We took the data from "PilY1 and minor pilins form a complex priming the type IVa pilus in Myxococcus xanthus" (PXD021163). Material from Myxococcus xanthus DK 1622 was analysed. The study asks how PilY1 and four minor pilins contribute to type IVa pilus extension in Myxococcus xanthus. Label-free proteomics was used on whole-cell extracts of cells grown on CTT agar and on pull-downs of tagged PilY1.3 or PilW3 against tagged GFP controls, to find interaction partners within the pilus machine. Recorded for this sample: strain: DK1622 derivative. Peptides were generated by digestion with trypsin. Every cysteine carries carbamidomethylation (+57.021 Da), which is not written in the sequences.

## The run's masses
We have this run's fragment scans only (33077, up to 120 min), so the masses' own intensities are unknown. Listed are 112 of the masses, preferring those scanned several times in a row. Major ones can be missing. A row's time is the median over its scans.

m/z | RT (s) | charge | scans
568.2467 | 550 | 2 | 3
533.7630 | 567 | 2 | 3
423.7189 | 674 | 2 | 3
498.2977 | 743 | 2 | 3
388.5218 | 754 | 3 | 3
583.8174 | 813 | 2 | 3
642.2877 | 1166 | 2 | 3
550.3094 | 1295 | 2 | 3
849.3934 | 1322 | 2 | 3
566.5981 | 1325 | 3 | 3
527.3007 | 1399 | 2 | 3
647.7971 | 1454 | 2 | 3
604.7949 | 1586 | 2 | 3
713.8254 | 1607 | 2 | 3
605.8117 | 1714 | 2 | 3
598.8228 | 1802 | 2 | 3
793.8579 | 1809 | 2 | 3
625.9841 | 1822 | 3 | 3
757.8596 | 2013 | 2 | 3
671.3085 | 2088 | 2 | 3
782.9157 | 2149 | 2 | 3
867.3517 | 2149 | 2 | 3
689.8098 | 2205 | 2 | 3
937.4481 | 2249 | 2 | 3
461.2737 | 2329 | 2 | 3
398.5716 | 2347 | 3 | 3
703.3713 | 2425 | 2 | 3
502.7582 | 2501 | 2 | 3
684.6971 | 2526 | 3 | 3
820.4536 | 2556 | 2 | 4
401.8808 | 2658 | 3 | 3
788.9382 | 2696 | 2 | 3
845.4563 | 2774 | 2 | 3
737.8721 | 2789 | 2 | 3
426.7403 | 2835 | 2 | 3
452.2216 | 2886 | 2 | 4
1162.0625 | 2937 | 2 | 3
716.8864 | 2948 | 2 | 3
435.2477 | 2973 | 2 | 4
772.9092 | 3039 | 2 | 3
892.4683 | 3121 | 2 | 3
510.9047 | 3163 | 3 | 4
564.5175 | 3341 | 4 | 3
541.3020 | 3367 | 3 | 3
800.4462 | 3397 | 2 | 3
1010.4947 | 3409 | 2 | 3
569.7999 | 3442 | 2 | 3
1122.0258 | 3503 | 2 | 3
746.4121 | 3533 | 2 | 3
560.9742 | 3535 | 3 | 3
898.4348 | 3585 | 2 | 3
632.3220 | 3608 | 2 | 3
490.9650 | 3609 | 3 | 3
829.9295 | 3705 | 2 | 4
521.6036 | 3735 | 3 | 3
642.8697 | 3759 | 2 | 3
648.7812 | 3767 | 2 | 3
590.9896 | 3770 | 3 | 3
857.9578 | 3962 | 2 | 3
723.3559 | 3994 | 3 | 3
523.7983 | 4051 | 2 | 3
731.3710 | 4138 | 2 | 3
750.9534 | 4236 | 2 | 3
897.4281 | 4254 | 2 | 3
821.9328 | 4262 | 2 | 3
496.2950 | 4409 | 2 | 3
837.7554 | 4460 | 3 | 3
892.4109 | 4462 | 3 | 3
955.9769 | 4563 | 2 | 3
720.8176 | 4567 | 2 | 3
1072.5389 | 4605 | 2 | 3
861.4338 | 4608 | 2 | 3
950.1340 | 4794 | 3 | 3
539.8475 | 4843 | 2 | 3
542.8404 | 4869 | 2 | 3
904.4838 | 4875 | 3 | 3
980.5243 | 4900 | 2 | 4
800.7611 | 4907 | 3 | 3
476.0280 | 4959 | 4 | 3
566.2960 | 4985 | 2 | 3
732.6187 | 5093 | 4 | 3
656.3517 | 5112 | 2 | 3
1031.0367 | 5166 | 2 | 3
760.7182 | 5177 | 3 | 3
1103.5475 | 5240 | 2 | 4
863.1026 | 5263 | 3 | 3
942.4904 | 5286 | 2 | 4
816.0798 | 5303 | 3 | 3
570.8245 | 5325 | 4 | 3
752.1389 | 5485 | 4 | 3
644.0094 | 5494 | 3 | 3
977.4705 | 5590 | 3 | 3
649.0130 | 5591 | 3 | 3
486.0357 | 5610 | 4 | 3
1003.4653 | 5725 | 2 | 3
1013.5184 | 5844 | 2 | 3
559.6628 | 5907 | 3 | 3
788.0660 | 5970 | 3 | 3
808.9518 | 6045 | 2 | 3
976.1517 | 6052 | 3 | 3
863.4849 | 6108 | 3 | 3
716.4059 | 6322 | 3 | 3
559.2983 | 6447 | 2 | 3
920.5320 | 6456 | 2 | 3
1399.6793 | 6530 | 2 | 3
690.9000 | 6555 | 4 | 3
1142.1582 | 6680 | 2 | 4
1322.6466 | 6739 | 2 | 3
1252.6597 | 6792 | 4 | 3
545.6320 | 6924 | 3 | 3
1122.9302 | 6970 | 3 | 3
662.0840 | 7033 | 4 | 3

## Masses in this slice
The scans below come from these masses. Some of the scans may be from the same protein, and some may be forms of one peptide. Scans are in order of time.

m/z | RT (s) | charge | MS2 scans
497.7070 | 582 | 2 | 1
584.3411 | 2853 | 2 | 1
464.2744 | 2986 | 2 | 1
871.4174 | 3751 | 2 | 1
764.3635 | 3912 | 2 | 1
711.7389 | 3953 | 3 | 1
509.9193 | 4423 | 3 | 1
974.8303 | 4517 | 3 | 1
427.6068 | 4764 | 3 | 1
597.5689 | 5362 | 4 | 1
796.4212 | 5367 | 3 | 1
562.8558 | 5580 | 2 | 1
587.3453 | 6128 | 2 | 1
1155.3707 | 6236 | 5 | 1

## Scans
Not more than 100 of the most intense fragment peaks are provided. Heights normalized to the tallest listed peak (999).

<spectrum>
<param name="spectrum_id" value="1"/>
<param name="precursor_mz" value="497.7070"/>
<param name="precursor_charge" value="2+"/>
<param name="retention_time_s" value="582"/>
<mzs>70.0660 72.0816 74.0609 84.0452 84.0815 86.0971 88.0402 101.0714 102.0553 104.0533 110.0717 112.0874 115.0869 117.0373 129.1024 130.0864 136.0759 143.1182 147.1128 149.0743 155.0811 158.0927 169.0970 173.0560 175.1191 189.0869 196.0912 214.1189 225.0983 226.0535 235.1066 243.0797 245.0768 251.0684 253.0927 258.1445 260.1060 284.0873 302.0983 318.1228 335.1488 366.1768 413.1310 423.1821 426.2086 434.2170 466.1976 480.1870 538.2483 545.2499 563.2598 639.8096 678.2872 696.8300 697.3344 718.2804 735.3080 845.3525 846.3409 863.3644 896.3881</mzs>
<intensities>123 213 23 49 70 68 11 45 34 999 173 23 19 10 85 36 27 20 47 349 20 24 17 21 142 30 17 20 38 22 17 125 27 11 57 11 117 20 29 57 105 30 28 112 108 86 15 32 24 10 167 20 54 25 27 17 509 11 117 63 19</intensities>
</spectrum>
Identified fragments: Imm-V at 72.0816, Imm-E-H2O at 84.0452, Imm-D at 88.0402, Imm-Q at 101.0714, Imm-E at 102.0553, Imm-M at 104.0533, Imm-R-NH3 at 112.0874, y1-NH3 at 158.0927, int(GD) at 173.0560, y1 at 175.1191, b2-NH3 at 243.0797, int(DE) at 245.0768, b2 at 260.1060, int(GDE-H2O) at 284.0873, int(GDE) at 302.0983, y2-NH3 at 318.1228, y2 at 335.1488, y7-H2O++ at 423.1821, y3 at 434.2170, y4-H2O at 545.2499, y4 at 563.2598, y5 at 678.2872, y6-NH3 at 718.2804, y6 at 735.3080, y7-H2O at 845.3525, y7-NH3 at 846.3409, y7 at 863.3644
Top hit: MQGDEVCR [99%]
Protein: Response regulator (MXAN_7024, Q1CWT6)

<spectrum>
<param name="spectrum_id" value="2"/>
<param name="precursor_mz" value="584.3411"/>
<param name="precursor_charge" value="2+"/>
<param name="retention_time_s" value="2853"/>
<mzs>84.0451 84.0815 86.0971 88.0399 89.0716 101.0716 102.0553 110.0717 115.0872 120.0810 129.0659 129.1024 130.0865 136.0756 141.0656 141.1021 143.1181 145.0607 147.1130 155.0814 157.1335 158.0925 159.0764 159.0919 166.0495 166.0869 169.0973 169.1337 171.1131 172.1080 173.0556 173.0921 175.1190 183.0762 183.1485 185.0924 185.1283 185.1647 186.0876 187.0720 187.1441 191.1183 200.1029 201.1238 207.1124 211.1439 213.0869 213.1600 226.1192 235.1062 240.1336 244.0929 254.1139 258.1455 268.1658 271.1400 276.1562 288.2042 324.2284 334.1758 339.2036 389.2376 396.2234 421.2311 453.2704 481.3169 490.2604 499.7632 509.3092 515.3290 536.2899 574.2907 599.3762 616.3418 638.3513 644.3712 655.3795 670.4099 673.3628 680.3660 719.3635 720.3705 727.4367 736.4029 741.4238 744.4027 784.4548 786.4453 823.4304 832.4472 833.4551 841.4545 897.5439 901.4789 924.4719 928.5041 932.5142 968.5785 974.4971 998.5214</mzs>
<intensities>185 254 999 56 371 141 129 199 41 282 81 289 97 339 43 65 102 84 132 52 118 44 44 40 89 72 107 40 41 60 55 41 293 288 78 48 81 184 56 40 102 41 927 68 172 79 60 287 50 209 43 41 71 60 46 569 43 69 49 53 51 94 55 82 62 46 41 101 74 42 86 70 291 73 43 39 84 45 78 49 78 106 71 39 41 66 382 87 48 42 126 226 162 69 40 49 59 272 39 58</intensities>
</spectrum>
Identified fragments: Imm-E-H2O at 84.0451, Imm-K-NH3 at 84.0815, Imm-L/I at 86.0971, Imm-Q at 101.0716, Imm-E at 102.0553, y1-H2O at 129.1024, y1-NH3 at 130.0865, y1 at 147.1130, a2 at 172.1080, b2-NH3 at 183.0762, int(GGA) at 186.0876, b2 at 200.1029, int(GAP) at 226.1192, b3-NH3 at 254.1139, y2-H2O at 258.1455, b3 at 271.1400, y2 at 276.1562, int(PLL) at 324.2284, int(GAPL) at 339.2036, y3 at 389.2376, int(PLLE) at 453.2704, y5 at 599.3762, y6 at 670.4099, y7 at 727.4367, y8 at 784.4548, y9 at 897.5439, y10 at 968.5785
Top hit: AQALGGAPLLEK [99%]
Protein: Response regulator (MXAN_7024, Q1CWT6)
Probable co-eluting peptide: AVPDGLAEQLR (2+, m/z 584.82): b2 at 171.1131, y1 at 175.1190, b3 at 268.1658, y2 at 288.2042, y5 at 616.3418, y7 at 786.4453, y8 at 901.4789, y9 at 998.5214

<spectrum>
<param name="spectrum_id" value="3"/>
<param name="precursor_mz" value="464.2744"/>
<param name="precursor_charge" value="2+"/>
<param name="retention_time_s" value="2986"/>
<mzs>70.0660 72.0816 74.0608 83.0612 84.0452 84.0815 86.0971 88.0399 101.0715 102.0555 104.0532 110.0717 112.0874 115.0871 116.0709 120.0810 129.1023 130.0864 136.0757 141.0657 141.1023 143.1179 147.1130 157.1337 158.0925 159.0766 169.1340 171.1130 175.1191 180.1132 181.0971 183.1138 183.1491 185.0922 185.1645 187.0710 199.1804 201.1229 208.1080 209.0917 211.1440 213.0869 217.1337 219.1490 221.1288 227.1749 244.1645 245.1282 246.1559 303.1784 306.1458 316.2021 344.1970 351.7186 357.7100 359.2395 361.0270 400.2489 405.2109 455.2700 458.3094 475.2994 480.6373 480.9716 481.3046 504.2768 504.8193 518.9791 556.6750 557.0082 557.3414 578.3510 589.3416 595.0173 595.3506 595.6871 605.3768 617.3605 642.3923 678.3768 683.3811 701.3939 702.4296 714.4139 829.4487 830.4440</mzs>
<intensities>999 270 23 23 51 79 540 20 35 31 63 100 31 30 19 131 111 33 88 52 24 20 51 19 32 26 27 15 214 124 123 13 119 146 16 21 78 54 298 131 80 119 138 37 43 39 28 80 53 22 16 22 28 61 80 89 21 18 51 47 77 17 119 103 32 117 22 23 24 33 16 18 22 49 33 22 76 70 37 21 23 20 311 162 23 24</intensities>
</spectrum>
Identified fragments: Imm-P at 70.0660, Imm-V at 72.0816, Imm-Q-NH3 at 84.0452, Imm-L/I at 86.0971, a1 at 101.0715, Imm-R-NH3 at 112.0874, Imm-F at 120.0810, y1-NH3 at 158.0925, y1 at 175.1191, b2-H2O at 208.1080, b2-NH3 at 209.0917, int(PF-CO) at 217.1337, int(PF) at 245.1282, y2 at 246.1559, b3-NH3 at 306.1458, int(PFV) at 344.1970, y6++ at 351.7186, y3 at 359.2395, y7++ at 400.2489, parent-H2O++ at 455.2700, y4 at 458.3094, y5 at 605.3768, y6 at 702.4296
Top hit: QPPFVLAR [99%]
Protein: Acetylornithine aminotransferase (argD, P59318)

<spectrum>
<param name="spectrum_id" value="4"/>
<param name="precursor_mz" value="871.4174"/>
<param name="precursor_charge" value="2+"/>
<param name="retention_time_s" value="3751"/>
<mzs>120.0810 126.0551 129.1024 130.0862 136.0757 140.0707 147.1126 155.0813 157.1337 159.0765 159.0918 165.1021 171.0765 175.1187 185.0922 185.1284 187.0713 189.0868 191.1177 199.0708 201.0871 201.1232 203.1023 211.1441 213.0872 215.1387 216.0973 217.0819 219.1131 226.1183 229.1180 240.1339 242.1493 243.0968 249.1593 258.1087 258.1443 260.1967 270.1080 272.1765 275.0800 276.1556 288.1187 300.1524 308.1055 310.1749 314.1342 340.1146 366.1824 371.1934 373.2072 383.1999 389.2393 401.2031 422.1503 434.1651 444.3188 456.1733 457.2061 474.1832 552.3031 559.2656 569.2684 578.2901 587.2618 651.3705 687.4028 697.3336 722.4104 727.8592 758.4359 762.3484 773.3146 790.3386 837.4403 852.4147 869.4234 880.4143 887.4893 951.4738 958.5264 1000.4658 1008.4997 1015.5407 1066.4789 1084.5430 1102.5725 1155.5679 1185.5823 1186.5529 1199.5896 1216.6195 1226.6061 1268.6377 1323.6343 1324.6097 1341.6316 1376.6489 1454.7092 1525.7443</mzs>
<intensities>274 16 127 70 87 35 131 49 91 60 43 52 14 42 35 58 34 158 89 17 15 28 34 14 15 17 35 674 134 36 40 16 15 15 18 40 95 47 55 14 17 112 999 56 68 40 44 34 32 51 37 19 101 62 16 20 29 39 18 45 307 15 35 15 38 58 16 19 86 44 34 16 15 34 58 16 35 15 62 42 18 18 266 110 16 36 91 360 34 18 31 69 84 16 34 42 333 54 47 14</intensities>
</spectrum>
Identified fragments: Imm-F at 120.0810, y1-H2O at 129.1024, y1-NH3 at 130.0862, y1 at 147.1126, a2 at 191.1177, b2 at 219.1131, y2 at 260.1967, b3 at 366.1824, y4 at 444.3188, y6 at 687.4028, y7 at 758.4359, y8 at 887.4893, y9 at 958.5264, y10 at 1015.5407, y11 at 1102.5725, y12-NH3 at 1199.5896, y12 at 1216.6195, y13 at 1376.6489
Top hit: AFFCNSGAEANEALLK [99%]
Protein: Acetylornithine aminotransferase (argD, P59318)

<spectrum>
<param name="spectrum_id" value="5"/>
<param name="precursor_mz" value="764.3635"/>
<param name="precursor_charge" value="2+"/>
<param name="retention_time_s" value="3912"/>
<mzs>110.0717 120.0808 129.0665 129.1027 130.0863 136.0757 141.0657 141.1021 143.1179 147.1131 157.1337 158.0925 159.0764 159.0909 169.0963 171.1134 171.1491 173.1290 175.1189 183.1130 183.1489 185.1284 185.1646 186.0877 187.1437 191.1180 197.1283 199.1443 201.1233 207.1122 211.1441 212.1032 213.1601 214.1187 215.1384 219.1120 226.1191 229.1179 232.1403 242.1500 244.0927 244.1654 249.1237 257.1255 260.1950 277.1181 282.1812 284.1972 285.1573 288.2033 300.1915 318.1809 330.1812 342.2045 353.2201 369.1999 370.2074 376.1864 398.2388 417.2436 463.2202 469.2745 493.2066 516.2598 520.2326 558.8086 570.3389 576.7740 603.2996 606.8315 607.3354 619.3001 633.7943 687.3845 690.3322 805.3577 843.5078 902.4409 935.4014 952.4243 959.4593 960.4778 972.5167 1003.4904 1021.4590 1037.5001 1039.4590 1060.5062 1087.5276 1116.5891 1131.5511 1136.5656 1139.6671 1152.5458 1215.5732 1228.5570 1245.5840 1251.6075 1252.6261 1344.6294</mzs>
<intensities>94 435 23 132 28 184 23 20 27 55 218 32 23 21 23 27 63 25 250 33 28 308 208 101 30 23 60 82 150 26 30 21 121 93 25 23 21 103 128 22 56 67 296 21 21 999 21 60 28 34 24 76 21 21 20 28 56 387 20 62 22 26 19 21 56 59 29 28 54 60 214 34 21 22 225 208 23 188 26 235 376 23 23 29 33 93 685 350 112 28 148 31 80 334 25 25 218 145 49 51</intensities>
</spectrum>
Identified fragments: Imm-H at 110.0717, Imm-F at 120.0808, y1-NH3 at 158.0925, int(IS-CO) at 173.1290, y1 at 175.1189, int(IS-H2O) at 183.1130, int(VI-CO) at 185.1646, int(IS) at 201.1233, int(VI) at 213.1601, int(EV) at 229.1179, y2 at 232.1403, a2 at 249.1237, b2 at 277.1181, int(VIS-H2O) at 282.1812, int(VIS) at 300.1915, int(EVI) at 342.2045, y3 at 369.1999, b3 at 376.1864, int(ISFD) at 463.2202, y9++ at 520.2326, y10++ at 576.7740, y5 at 603.2996, y6 at 690.3322, y7 at 805.3577, y8-NH3 at 935.4014, y8 at 952.4243, y9 at 1039.4590, y10 at 1152.5458, y11 at 1251.6075
Top hit: FEVISFDSSFHGR [99%]
Protein: Acetylornithine aminotransferase (argD, P59318)

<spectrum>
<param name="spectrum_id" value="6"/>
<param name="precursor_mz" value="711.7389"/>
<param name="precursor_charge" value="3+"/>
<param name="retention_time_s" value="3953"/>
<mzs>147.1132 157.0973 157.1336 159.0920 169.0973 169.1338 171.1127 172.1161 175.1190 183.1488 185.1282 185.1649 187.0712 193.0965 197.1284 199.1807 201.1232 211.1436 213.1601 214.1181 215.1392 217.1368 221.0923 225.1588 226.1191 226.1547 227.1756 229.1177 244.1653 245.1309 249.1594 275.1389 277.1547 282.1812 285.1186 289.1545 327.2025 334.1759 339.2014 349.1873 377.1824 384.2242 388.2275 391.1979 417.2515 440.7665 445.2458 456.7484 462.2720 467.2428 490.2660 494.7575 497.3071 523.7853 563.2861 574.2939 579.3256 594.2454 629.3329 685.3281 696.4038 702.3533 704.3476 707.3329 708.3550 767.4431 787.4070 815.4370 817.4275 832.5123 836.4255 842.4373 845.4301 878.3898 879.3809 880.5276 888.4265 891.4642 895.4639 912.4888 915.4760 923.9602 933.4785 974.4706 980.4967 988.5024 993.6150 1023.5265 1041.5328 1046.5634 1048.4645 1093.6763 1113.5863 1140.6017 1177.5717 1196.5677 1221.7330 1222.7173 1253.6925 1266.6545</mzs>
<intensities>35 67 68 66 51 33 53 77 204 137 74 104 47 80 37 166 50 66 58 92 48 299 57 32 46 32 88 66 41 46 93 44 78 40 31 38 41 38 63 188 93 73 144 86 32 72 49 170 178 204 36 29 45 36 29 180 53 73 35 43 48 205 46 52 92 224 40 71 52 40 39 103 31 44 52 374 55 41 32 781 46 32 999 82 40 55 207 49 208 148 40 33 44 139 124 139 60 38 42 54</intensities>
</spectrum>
Identified fragments: y1 at 175.1190, int(GGV) at 214.1181, int(GPA) at 226.1191, b3-NH3 at 282.1812, b4-NH3 at 339.2014, b9++ at 384.2242, y4 at 388.2275, b10++ at 440.7665, y9++ at 456.7484, b11++ at 497.3071, y6 at 574.2939, y7-NH3 at 685.3281, b8 at 696.4038, y7 at 702.3533, b9 at 767.4431, y8 at 815.4370, b10 at 880.5276, y9-NH3 at 895.4639, y9 at 912.4888, b11 at 993.6150, y10-H2O at 1023.5265, y10 at 1041.5328, y11 at 1140.6017, y12 at 1253.6925
Top hit: KAVGPATAAILVEPIQGEGGVR [99%]
Protein: Acetylornithine aminotransferase (argD, P59318)

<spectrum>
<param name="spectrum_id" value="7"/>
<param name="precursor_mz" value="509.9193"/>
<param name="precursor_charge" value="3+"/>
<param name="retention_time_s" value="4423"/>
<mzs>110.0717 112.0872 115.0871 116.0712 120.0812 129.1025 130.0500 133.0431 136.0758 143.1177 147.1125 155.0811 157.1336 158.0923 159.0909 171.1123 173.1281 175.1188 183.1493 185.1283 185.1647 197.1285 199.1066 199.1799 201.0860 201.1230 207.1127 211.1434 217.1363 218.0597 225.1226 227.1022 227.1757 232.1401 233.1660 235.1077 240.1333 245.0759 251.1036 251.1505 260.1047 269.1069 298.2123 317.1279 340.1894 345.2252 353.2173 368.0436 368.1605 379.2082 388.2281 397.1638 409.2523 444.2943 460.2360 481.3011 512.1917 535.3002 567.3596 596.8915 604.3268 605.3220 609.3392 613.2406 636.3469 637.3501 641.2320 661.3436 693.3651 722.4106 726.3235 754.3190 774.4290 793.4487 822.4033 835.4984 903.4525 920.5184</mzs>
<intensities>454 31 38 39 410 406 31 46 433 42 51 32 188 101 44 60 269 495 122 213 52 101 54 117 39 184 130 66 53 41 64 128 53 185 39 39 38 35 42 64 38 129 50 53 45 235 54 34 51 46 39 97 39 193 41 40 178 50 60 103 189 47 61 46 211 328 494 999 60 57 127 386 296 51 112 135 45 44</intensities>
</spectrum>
Identified fragments: Imm-H at 110.0717, Imm-R-NH3 at 112.0872, Imm-C(cam) at 133.0431, int(LG-CO) at 143.1177, y1-NH3 at 158.0923, int(LG) at 171.1123, y1 at 175.1188, int(LL-CO) at 199.1799, int(GC) at 218.0597, int(LL) at 227.1757, y2 at 232.1401, int(DE) at 245.0759, int(CV) at 260.1047, b2 at 269.1069, int(GCV) at 317.1279, y3 at 345.2252, y7-NH3++ at 379.2082, b4 at 397.1638, y4 at 444.2943, b5 at 512.1917, y5 at 604.3268, a6 at 613.2406, b6 at 641.2320, y6 at 661.3436, a7 at 726.3235, b7 at 754.3190, y7 at 774.4290
Top hit: HMGADELLGCVLGR [99%]
Protein: Response regulator (MXAN_7024, Q1CWT6)

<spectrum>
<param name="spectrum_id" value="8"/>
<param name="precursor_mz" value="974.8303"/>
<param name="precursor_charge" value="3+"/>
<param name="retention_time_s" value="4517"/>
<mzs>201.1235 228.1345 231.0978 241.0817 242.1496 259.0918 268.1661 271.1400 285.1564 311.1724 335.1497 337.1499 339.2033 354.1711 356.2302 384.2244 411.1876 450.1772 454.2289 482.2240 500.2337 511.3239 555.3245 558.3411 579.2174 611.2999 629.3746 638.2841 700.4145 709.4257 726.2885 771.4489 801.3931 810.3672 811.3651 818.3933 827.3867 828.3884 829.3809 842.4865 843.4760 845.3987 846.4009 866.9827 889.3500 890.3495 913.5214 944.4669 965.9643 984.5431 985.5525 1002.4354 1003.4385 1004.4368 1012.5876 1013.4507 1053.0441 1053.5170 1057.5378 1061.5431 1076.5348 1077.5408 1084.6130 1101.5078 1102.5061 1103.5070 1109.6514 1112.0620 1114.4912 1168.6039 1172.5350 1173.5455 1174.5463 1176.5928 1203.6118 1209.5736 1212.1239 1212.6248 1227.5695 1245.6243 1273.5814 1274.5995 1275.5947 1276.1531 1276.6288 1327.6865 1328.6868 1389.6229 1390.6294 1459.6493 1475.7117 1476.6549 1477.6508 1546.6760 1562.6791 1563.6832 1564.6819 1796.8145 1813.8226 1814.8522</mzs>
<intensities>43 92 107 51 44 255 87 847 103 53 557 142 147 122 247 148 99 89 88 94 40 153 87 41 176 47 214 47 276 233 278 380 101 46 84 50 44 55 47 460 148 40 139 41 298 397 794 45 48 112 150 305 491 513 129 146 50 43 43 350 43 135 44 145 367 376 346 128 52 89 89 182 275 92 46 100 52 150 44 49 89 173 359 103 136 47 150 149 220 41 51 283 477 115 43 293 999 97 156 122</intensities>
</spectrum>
Identified fragments: a2 at 231.0978, b2-H2O at 241.0817, int(LGA) at 242.1496, b2 at 259.0918, int(PVA) at 268.1661, int(NAV) at 285.1564, int(NPV) at 311.1724, int(PVAA) at 339.2033, b3-H2O at 354.1711, y3-NH3 at 356.2302, b4-H2O at 411.1876, b5-H2O at 482.2240, b5 at 500.2337, y12++ at 555.3245, y5 at 558.3411, y6 at 629.3746, y7 at 700.4145, y8 at 771.4489, b8 at 801.3931, y9 at 842.4865, y10 at 913.5214, y11 at 1012.5876, y23-NH3++ at 1053.0441, y23++ at 1061.5431, b23++ at 1076.5348, b24-NH3++ at 1103.5070, y12 at 1109.6514, y24++ at 1112.0620, y25++ at 1168.6039, b26-NH3++ at 1174.5463, y26-NH3++ at 1203.6118, y26++ at 1212.1239, b28++ at 1275.5947, y28++ at 1276.1531, b19-NH3 at 1796.8145, b19 at 1813.8226
Top hit: EELGASLTPGTHGSTFGGNPVAAAAANAVVR [99%]
Protein: Acetylornithine aminotransferase (argD, P59318)
Probable co-eluting peptide: VGNLSSDTAVLYFEDCR (2+, m/z 973.44): b3 at 271.1400, y2 at 335.1497, b4 at 384.2244, y3 at 450.1772, y4 at 579.2174, y5 at 726.2885, b9 at 845.3987, y6 at 889.3500, b10 at 944.4669, y7 at 1002.4354, y8 at 1101.5078, y9 at 1172.5350, y10 at 1273.5814, y13 at 1562.6791

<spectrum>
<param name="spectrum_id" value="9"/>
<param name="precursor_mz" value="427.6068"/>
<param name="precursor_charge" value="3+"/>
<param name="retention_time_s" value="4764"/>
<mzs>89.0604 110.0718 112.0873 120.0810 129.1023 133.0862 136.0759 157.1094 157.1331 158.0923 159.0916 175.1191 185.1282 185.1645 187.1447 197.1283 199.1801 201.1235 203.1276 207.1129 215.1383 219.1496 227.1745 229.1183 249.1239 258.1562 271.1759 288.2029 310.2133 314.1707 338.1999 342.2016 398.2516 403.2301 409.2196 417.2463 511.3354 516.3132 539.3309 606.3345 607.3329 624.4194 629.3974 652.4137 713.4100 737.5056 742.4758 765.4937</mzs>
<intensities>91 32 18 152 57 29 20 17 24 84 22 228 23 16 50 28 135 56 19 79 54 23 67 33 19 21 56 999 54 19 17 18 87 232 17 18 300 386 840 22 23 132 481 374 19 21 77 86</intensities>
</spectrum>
Identified fragments: Imm-R-NH3 at 112.0873, y1-H2O at 157.1094, int(AL-CO) at 157.1331, y1-NH3 at 158.0923, y1 at 175.1191, int(AL) at 185.1282, int(LI-CO) at 199.1801, int(LD-CO) at 201.1235, int(LI) at 227.1745, int(LD) at 229.1183, b2 at 258.1562, y2-NH3 at 271.1759, y2 at 288.2029, int(LLD) at 342.2016, y3 at 403.2301, b4-NH3 at 409.2196, a5 at 511.3354, y4 at 516.3132, b5 at 539.3309, a6 at 624.4194, y5 at 629.3974, b6 at 652.4137, a7 at 737.5056, y6 at 742.4758, b7 at 765.4937
Top hit: RTPALILLDLR [99%]
Protein: Response regulator (MXAN_7024, Q1CWT6)

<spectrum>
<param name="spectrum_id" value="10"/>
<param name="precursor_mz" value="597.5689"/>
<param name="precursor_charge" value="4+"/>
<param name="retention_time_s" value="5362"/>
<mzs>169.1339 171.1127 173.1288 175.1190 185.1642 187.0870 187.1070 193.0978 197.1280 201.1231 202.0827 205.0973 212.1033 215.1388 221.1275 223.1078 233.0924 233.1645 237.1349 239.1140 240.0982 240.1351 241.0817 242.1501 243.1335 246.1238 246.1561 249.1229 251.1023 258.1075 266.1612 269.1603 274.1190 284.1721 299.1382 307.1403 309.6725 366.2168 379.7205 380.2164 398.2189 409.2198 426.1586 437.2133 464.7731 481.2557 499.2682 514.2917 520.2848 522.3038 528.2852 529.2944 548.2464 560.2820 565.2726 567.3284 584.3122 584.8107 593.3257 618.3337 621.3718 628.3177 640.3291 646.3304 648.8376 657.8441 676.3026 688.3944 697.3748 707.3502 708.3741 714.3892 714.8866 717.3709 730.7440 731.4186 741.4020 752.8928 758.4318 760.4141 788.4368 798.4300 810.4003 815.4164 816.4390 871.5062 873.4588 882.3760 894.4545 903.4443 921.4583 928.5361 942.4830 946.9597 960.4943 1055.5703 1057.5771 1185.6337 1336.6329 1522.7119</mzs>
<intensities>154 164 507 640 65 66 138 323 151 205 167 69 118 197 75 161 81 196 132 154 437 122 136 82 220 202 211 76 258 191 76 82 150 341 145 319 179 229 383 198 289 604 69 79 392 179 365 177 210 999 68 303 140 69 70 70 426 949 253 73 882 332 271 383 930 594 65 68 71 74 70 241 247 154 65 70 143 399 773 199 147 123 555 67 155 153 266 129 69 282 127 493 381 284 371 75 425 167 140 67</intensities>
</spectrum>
Identified fragments: int(LG) at 171.1127, int(SL-CO) at 173.1288, y1 at 175.1190, int(SL) at 201.1231, int(GGS) at 202.0827, int(LE-CO) at 215.1388, int(TF-CO) at 221.1275, a2 at 233.1645, int(HV) at 237.1349, int(HT) at 239.1140, int(EQ-H2O) at 240.0982, int(LE) at 243.1335, y2 at 246.1561, int(TF) at 249.1229, int(EQ) at 258.1075, y6++ at 379.7205, b6++ at 380.2164, b3 at 398.2189, y3 at 409.2198, int(EGLH) at 437.2133, y8++ at 464.7731, b4-H2O at 481.2557, b4 at 499.2682, y9-H2O++ at 520.2848, y4 at 522.3038, b10-H2O++ at 528.2852, y9++ at 529.2944, y10-H2O++ at 584.3122, y10-NH3++ at 584.8107, y10++ at 593.3257, y5 at 621.3718, b5-H2O at 628.3177, b5 at 646.3304, y11-H2O++ at 648.8376, y11++ at 657.8441, y12++ at 714.3892, y12++ 13C at 714.8866, b6-H2O at 741.4020, y6 at 758.4318, b7-H2O at 798.4300, b15++ at 815.4164, b7 at 816.4390, y7 at 871.5062, b8 at 873.4588, y8 at 928.5361, b9-H2O at 942.4830, b9 at 960.4943, b10-H2O at 1055.5703, y9 at 1057.5771, y10 at 1185.6337
Top hit: FLHTFLGGSLEQEGLHVLYAR [99%]
Protein: Response regulator (MXAN_7024, Q1CWT6)

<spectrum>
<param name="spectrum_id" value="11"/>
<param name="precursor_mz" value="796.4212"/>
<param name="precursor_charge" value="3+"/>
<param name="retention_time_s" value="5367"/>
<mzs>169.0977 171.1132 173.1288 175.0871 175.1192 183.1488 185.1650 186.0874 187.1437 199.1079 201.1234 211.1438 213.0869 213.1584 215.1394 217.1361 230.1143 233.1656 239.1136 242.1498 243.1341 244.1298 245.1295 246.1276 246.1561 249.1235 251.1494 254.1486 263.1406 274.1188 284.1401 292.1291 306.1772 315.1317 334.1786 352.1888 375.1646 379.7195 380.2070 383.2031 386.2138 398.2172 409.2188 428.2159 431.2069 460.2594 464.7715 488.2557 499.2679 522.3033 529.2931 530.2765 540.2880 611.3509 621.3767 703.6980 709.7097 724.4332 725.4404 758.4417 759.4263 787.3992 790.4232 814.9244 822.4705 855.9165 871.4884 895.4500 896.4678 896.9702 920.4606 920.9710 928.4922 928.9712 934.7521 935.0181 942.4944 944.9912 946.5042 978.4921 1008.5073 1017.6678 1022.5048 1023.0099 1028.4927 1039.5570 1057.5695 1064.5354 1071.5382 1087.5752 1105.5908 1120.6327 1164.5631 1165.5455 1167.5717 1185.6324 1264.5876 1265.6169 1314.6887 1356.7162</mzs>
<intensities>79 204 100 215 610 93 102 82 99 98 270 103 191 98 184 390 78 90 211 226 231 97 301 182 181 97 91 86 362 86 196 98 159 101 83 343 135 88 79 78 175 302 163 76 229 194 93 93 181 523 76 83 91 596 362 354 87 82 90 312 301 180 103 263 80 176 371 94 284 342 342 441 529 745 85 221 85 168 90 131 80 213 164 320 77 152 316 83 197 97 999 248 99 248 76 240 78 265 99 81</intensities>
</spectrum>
Same neutral mass as scan 10, in a different charge state and at about the same time. The peaks in common include that scan's y4, y5, y6, y6++, y8++, y9, y9++ and y10.
Identified fragments: y1 at 175.1192, a2 at 233.1656, y2 at 246.1561, int(QEG) at 315.1317, y6++ at 379.7195, b6++ at 380.2070, b3 at 398.2172, y3 at 409.2188, int(QEGL) at 428.2159, y8++ at 464.7715, b4 at 499.2679, y4 at 522.3033, y9++ at 529.2931, y5 at 621.3767, y6 at 758.4417, b6 at 759.4263, parent-H2O+++ at 790.4232, y15++ at 814.9244, b9-H2O at 942.4944, y17++ at 944.9912, y9-H2O at 1039.5570, y9 at 1057.5695, b19++ at 1071.5382, y10 at 1185.6324, y11 at 1314.6887
Top hit: FLHTFLGGSLEQEGLHVLYAR [99%]
Protein: Response regulator (MXAN_7024, Q1CWT6)

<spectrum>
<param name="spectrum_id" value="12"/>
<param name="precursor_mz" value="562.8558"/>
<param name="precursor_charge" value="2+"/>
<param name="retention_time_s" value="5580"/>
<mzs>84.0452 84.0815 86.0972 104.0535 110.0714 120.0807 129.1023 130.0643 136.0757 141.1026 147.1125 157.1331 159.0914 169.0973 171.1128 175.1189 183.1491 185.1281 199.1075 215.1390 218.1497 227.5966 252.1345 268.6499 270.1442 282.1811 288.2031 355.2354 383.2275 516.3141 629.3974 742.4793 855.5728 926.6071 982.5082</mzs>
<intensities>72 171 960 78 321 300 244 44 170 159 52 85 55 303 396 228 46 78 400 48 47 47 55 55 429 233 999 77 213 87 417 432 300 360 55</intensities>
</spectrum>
Against scan 9, the neutral mass is about 156.10 Da lighter. Shared peaks include scan 9's y1, y2, y4, y5 and y6. Moved by the same mass: scan 9's b5 to 383.2275 (b4 here).
Identified fragments: Imm-L/I at 86.0972, int(PA-CO) at 141.1026, int(AL-CO) at 157.1331, int(PA) at 169.0973, a2 at 171.1128, y1 at 175.1189, int(AL) at 185.1281, b2 at 199.1075, b3-H2O at 252.1345, b3 at 270.1442, int(PAL) at 282.1811, y2 at 288.2031, a4 at 355.2354, b4 at 383.2275, y4 at 516.3141, y5 at 629.3974, y6 at 742.4793, y7 at 855.5728, y8 at 926.6071
Top hit: TPALILLDLR [99%]
Protein: Response regulator (MXAN_7024, Q1CWT6)

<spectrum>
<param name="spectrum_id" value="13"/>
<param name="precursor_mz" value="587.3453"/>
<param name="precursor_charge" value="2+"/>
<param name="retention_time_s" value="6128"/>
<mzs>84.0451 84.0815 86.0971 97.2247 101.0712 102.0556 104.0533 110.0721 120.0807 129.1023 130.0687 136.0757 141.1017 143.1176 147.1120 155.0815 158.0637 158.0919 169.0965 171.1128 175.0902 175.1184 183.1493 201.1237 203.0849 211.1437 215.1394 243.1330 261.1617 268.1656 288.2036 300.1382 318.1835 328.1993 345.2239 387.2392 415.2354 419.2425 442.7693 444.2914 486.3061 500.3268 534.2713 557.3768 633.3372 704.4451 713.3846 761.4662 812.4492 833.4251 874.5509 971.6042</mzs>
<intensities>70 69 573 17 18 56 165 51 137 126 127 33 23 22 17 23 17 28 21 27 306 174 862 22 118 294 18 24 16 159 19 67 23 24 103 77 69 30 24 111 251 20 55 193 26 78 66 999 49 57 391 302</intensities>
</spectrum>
Identified fragments: Imm-L/I at 86.0971, Imm-M at 104.0533, Imm-F at 120.0807, int(AP-CO) at 141.1017, int(LG-CO) at 143.1176, y1-NH3 at 158.0919, int(AP) at 169.0965, int(LG) at 171.1128, a2 at 175.0902, y1 at 175.1184, int(PL-CO) at 183.1493, b2 at 203.0849, int(PL) at 211.1437, int(FL) at 261.1617, int(PLG) at 268.1656, y2 at 288.2036, b3 at 300.1382, int(LGF) at 318.1835, y3-NH3 at 328.1993, y3 at 345.2239, int(PLGF) at 415.2354, y4 at 444.2914, y9++ at 486.3061, y5 at 557.3768, y6 at 704.4451, y7 at 761.4662, y8 at 874.5509, y9 at 971.6042
Top hit: MAPLGFLVGLR [99%]
Protein: Acetylornithine aminotransferase (argD, P59318)

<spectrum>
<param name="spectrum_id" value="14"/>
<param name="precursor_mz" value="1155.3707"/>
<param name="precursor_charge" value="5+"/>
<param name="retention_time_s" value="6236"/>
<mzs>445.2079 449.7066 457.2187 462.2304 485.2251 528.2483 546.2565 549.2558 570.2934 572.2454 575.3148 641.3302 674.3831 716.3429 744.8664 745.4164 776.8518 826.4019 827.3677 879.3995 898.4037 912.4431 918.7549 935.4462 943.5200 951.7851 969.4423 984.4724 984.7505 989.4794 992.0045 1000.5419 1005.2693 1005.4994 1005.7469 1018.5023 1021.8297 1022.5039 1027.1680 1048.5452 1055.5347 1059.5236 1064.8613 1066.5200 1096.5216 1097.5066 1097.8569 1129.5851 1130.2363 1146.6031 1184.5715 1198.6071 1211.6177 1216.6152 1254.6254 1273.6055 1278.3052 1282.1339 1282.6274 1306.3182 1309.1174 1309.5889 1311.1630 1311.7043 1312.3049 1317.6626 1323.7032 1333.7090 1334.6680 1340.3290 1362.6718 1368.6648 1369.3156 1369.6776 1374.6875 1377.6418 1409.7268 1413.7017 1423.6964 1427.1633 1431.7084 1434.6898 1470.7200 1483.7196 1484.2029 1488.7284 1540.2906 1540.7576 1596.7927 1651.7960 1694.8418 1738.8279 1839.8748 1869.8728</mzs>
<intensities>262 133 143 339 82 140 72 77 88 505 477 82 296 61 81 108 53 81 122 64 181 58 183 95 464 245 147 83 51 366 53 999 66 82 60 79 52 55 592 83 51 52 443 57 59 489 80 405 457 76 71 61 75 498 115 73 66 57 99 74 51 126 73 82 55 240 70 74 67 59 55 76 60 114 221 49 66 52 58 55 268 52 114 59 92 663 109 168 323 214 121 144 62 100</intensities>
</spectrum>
Identified fragments: no ion series assigned
Top hit: unknown

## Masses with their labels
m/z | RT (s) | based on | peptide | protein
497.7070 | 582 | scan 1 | MQGDEVCR | Response regulator (Q1CWT6)
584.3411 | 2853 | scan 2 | AQALGGAPLLEK | Response regulator (Q1CWT6)
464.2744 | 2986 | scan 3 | QPPFVLAR | argD
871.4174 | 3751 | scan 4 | AFFCNSGAEANEALLK | argD
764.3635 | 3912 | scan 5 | FEVISFDSSFHGR | argD
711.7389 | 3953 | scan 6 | KAVGPATAAILVEPIQGEGGVR | argD
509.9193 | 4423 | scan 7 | HMGADELLGCVLGR | Response regulator (Q1CWT6)
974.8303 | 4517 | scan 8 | EELGASLTPGTHGSTFGGNPVAAAAANAVVR | argD
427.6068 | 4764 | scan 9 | RTPALILLDLR | Response regulator (Q1CWT6)
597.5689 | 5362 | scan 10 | FLHTFLGGSLEQEGLHVLYAR | Response regulator (Q1CWT6)
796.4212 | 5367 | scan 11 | FLHTFLGGSLEQEGLHVLYAR | Response regulator (Q1CWT6)
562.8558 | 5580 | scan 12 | TPALILLDLR | Response regulator (Q1CWT6)
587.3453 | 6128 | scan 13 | MAPLGFLVGLR | argD
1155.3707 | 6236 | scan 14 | unknown | -

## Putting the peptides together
- Scans 1, 2, 7, 9, 10, 11 and 12: 6 peptides of Response regulator (MXAN_7024, Q1CWT6). These scans cover residues 51-61, 65-72, 150-170, 232-243 and 245-258 of its 387 residues.
- Scans 3, 4, 5, 6, 8 and 13: 6 peptides of Acetylornithine aminotransferase (argD, P59318). These scans cover residues 36-43, 115-130, 145-157, 194-226 and 283-313 of its 401 residues.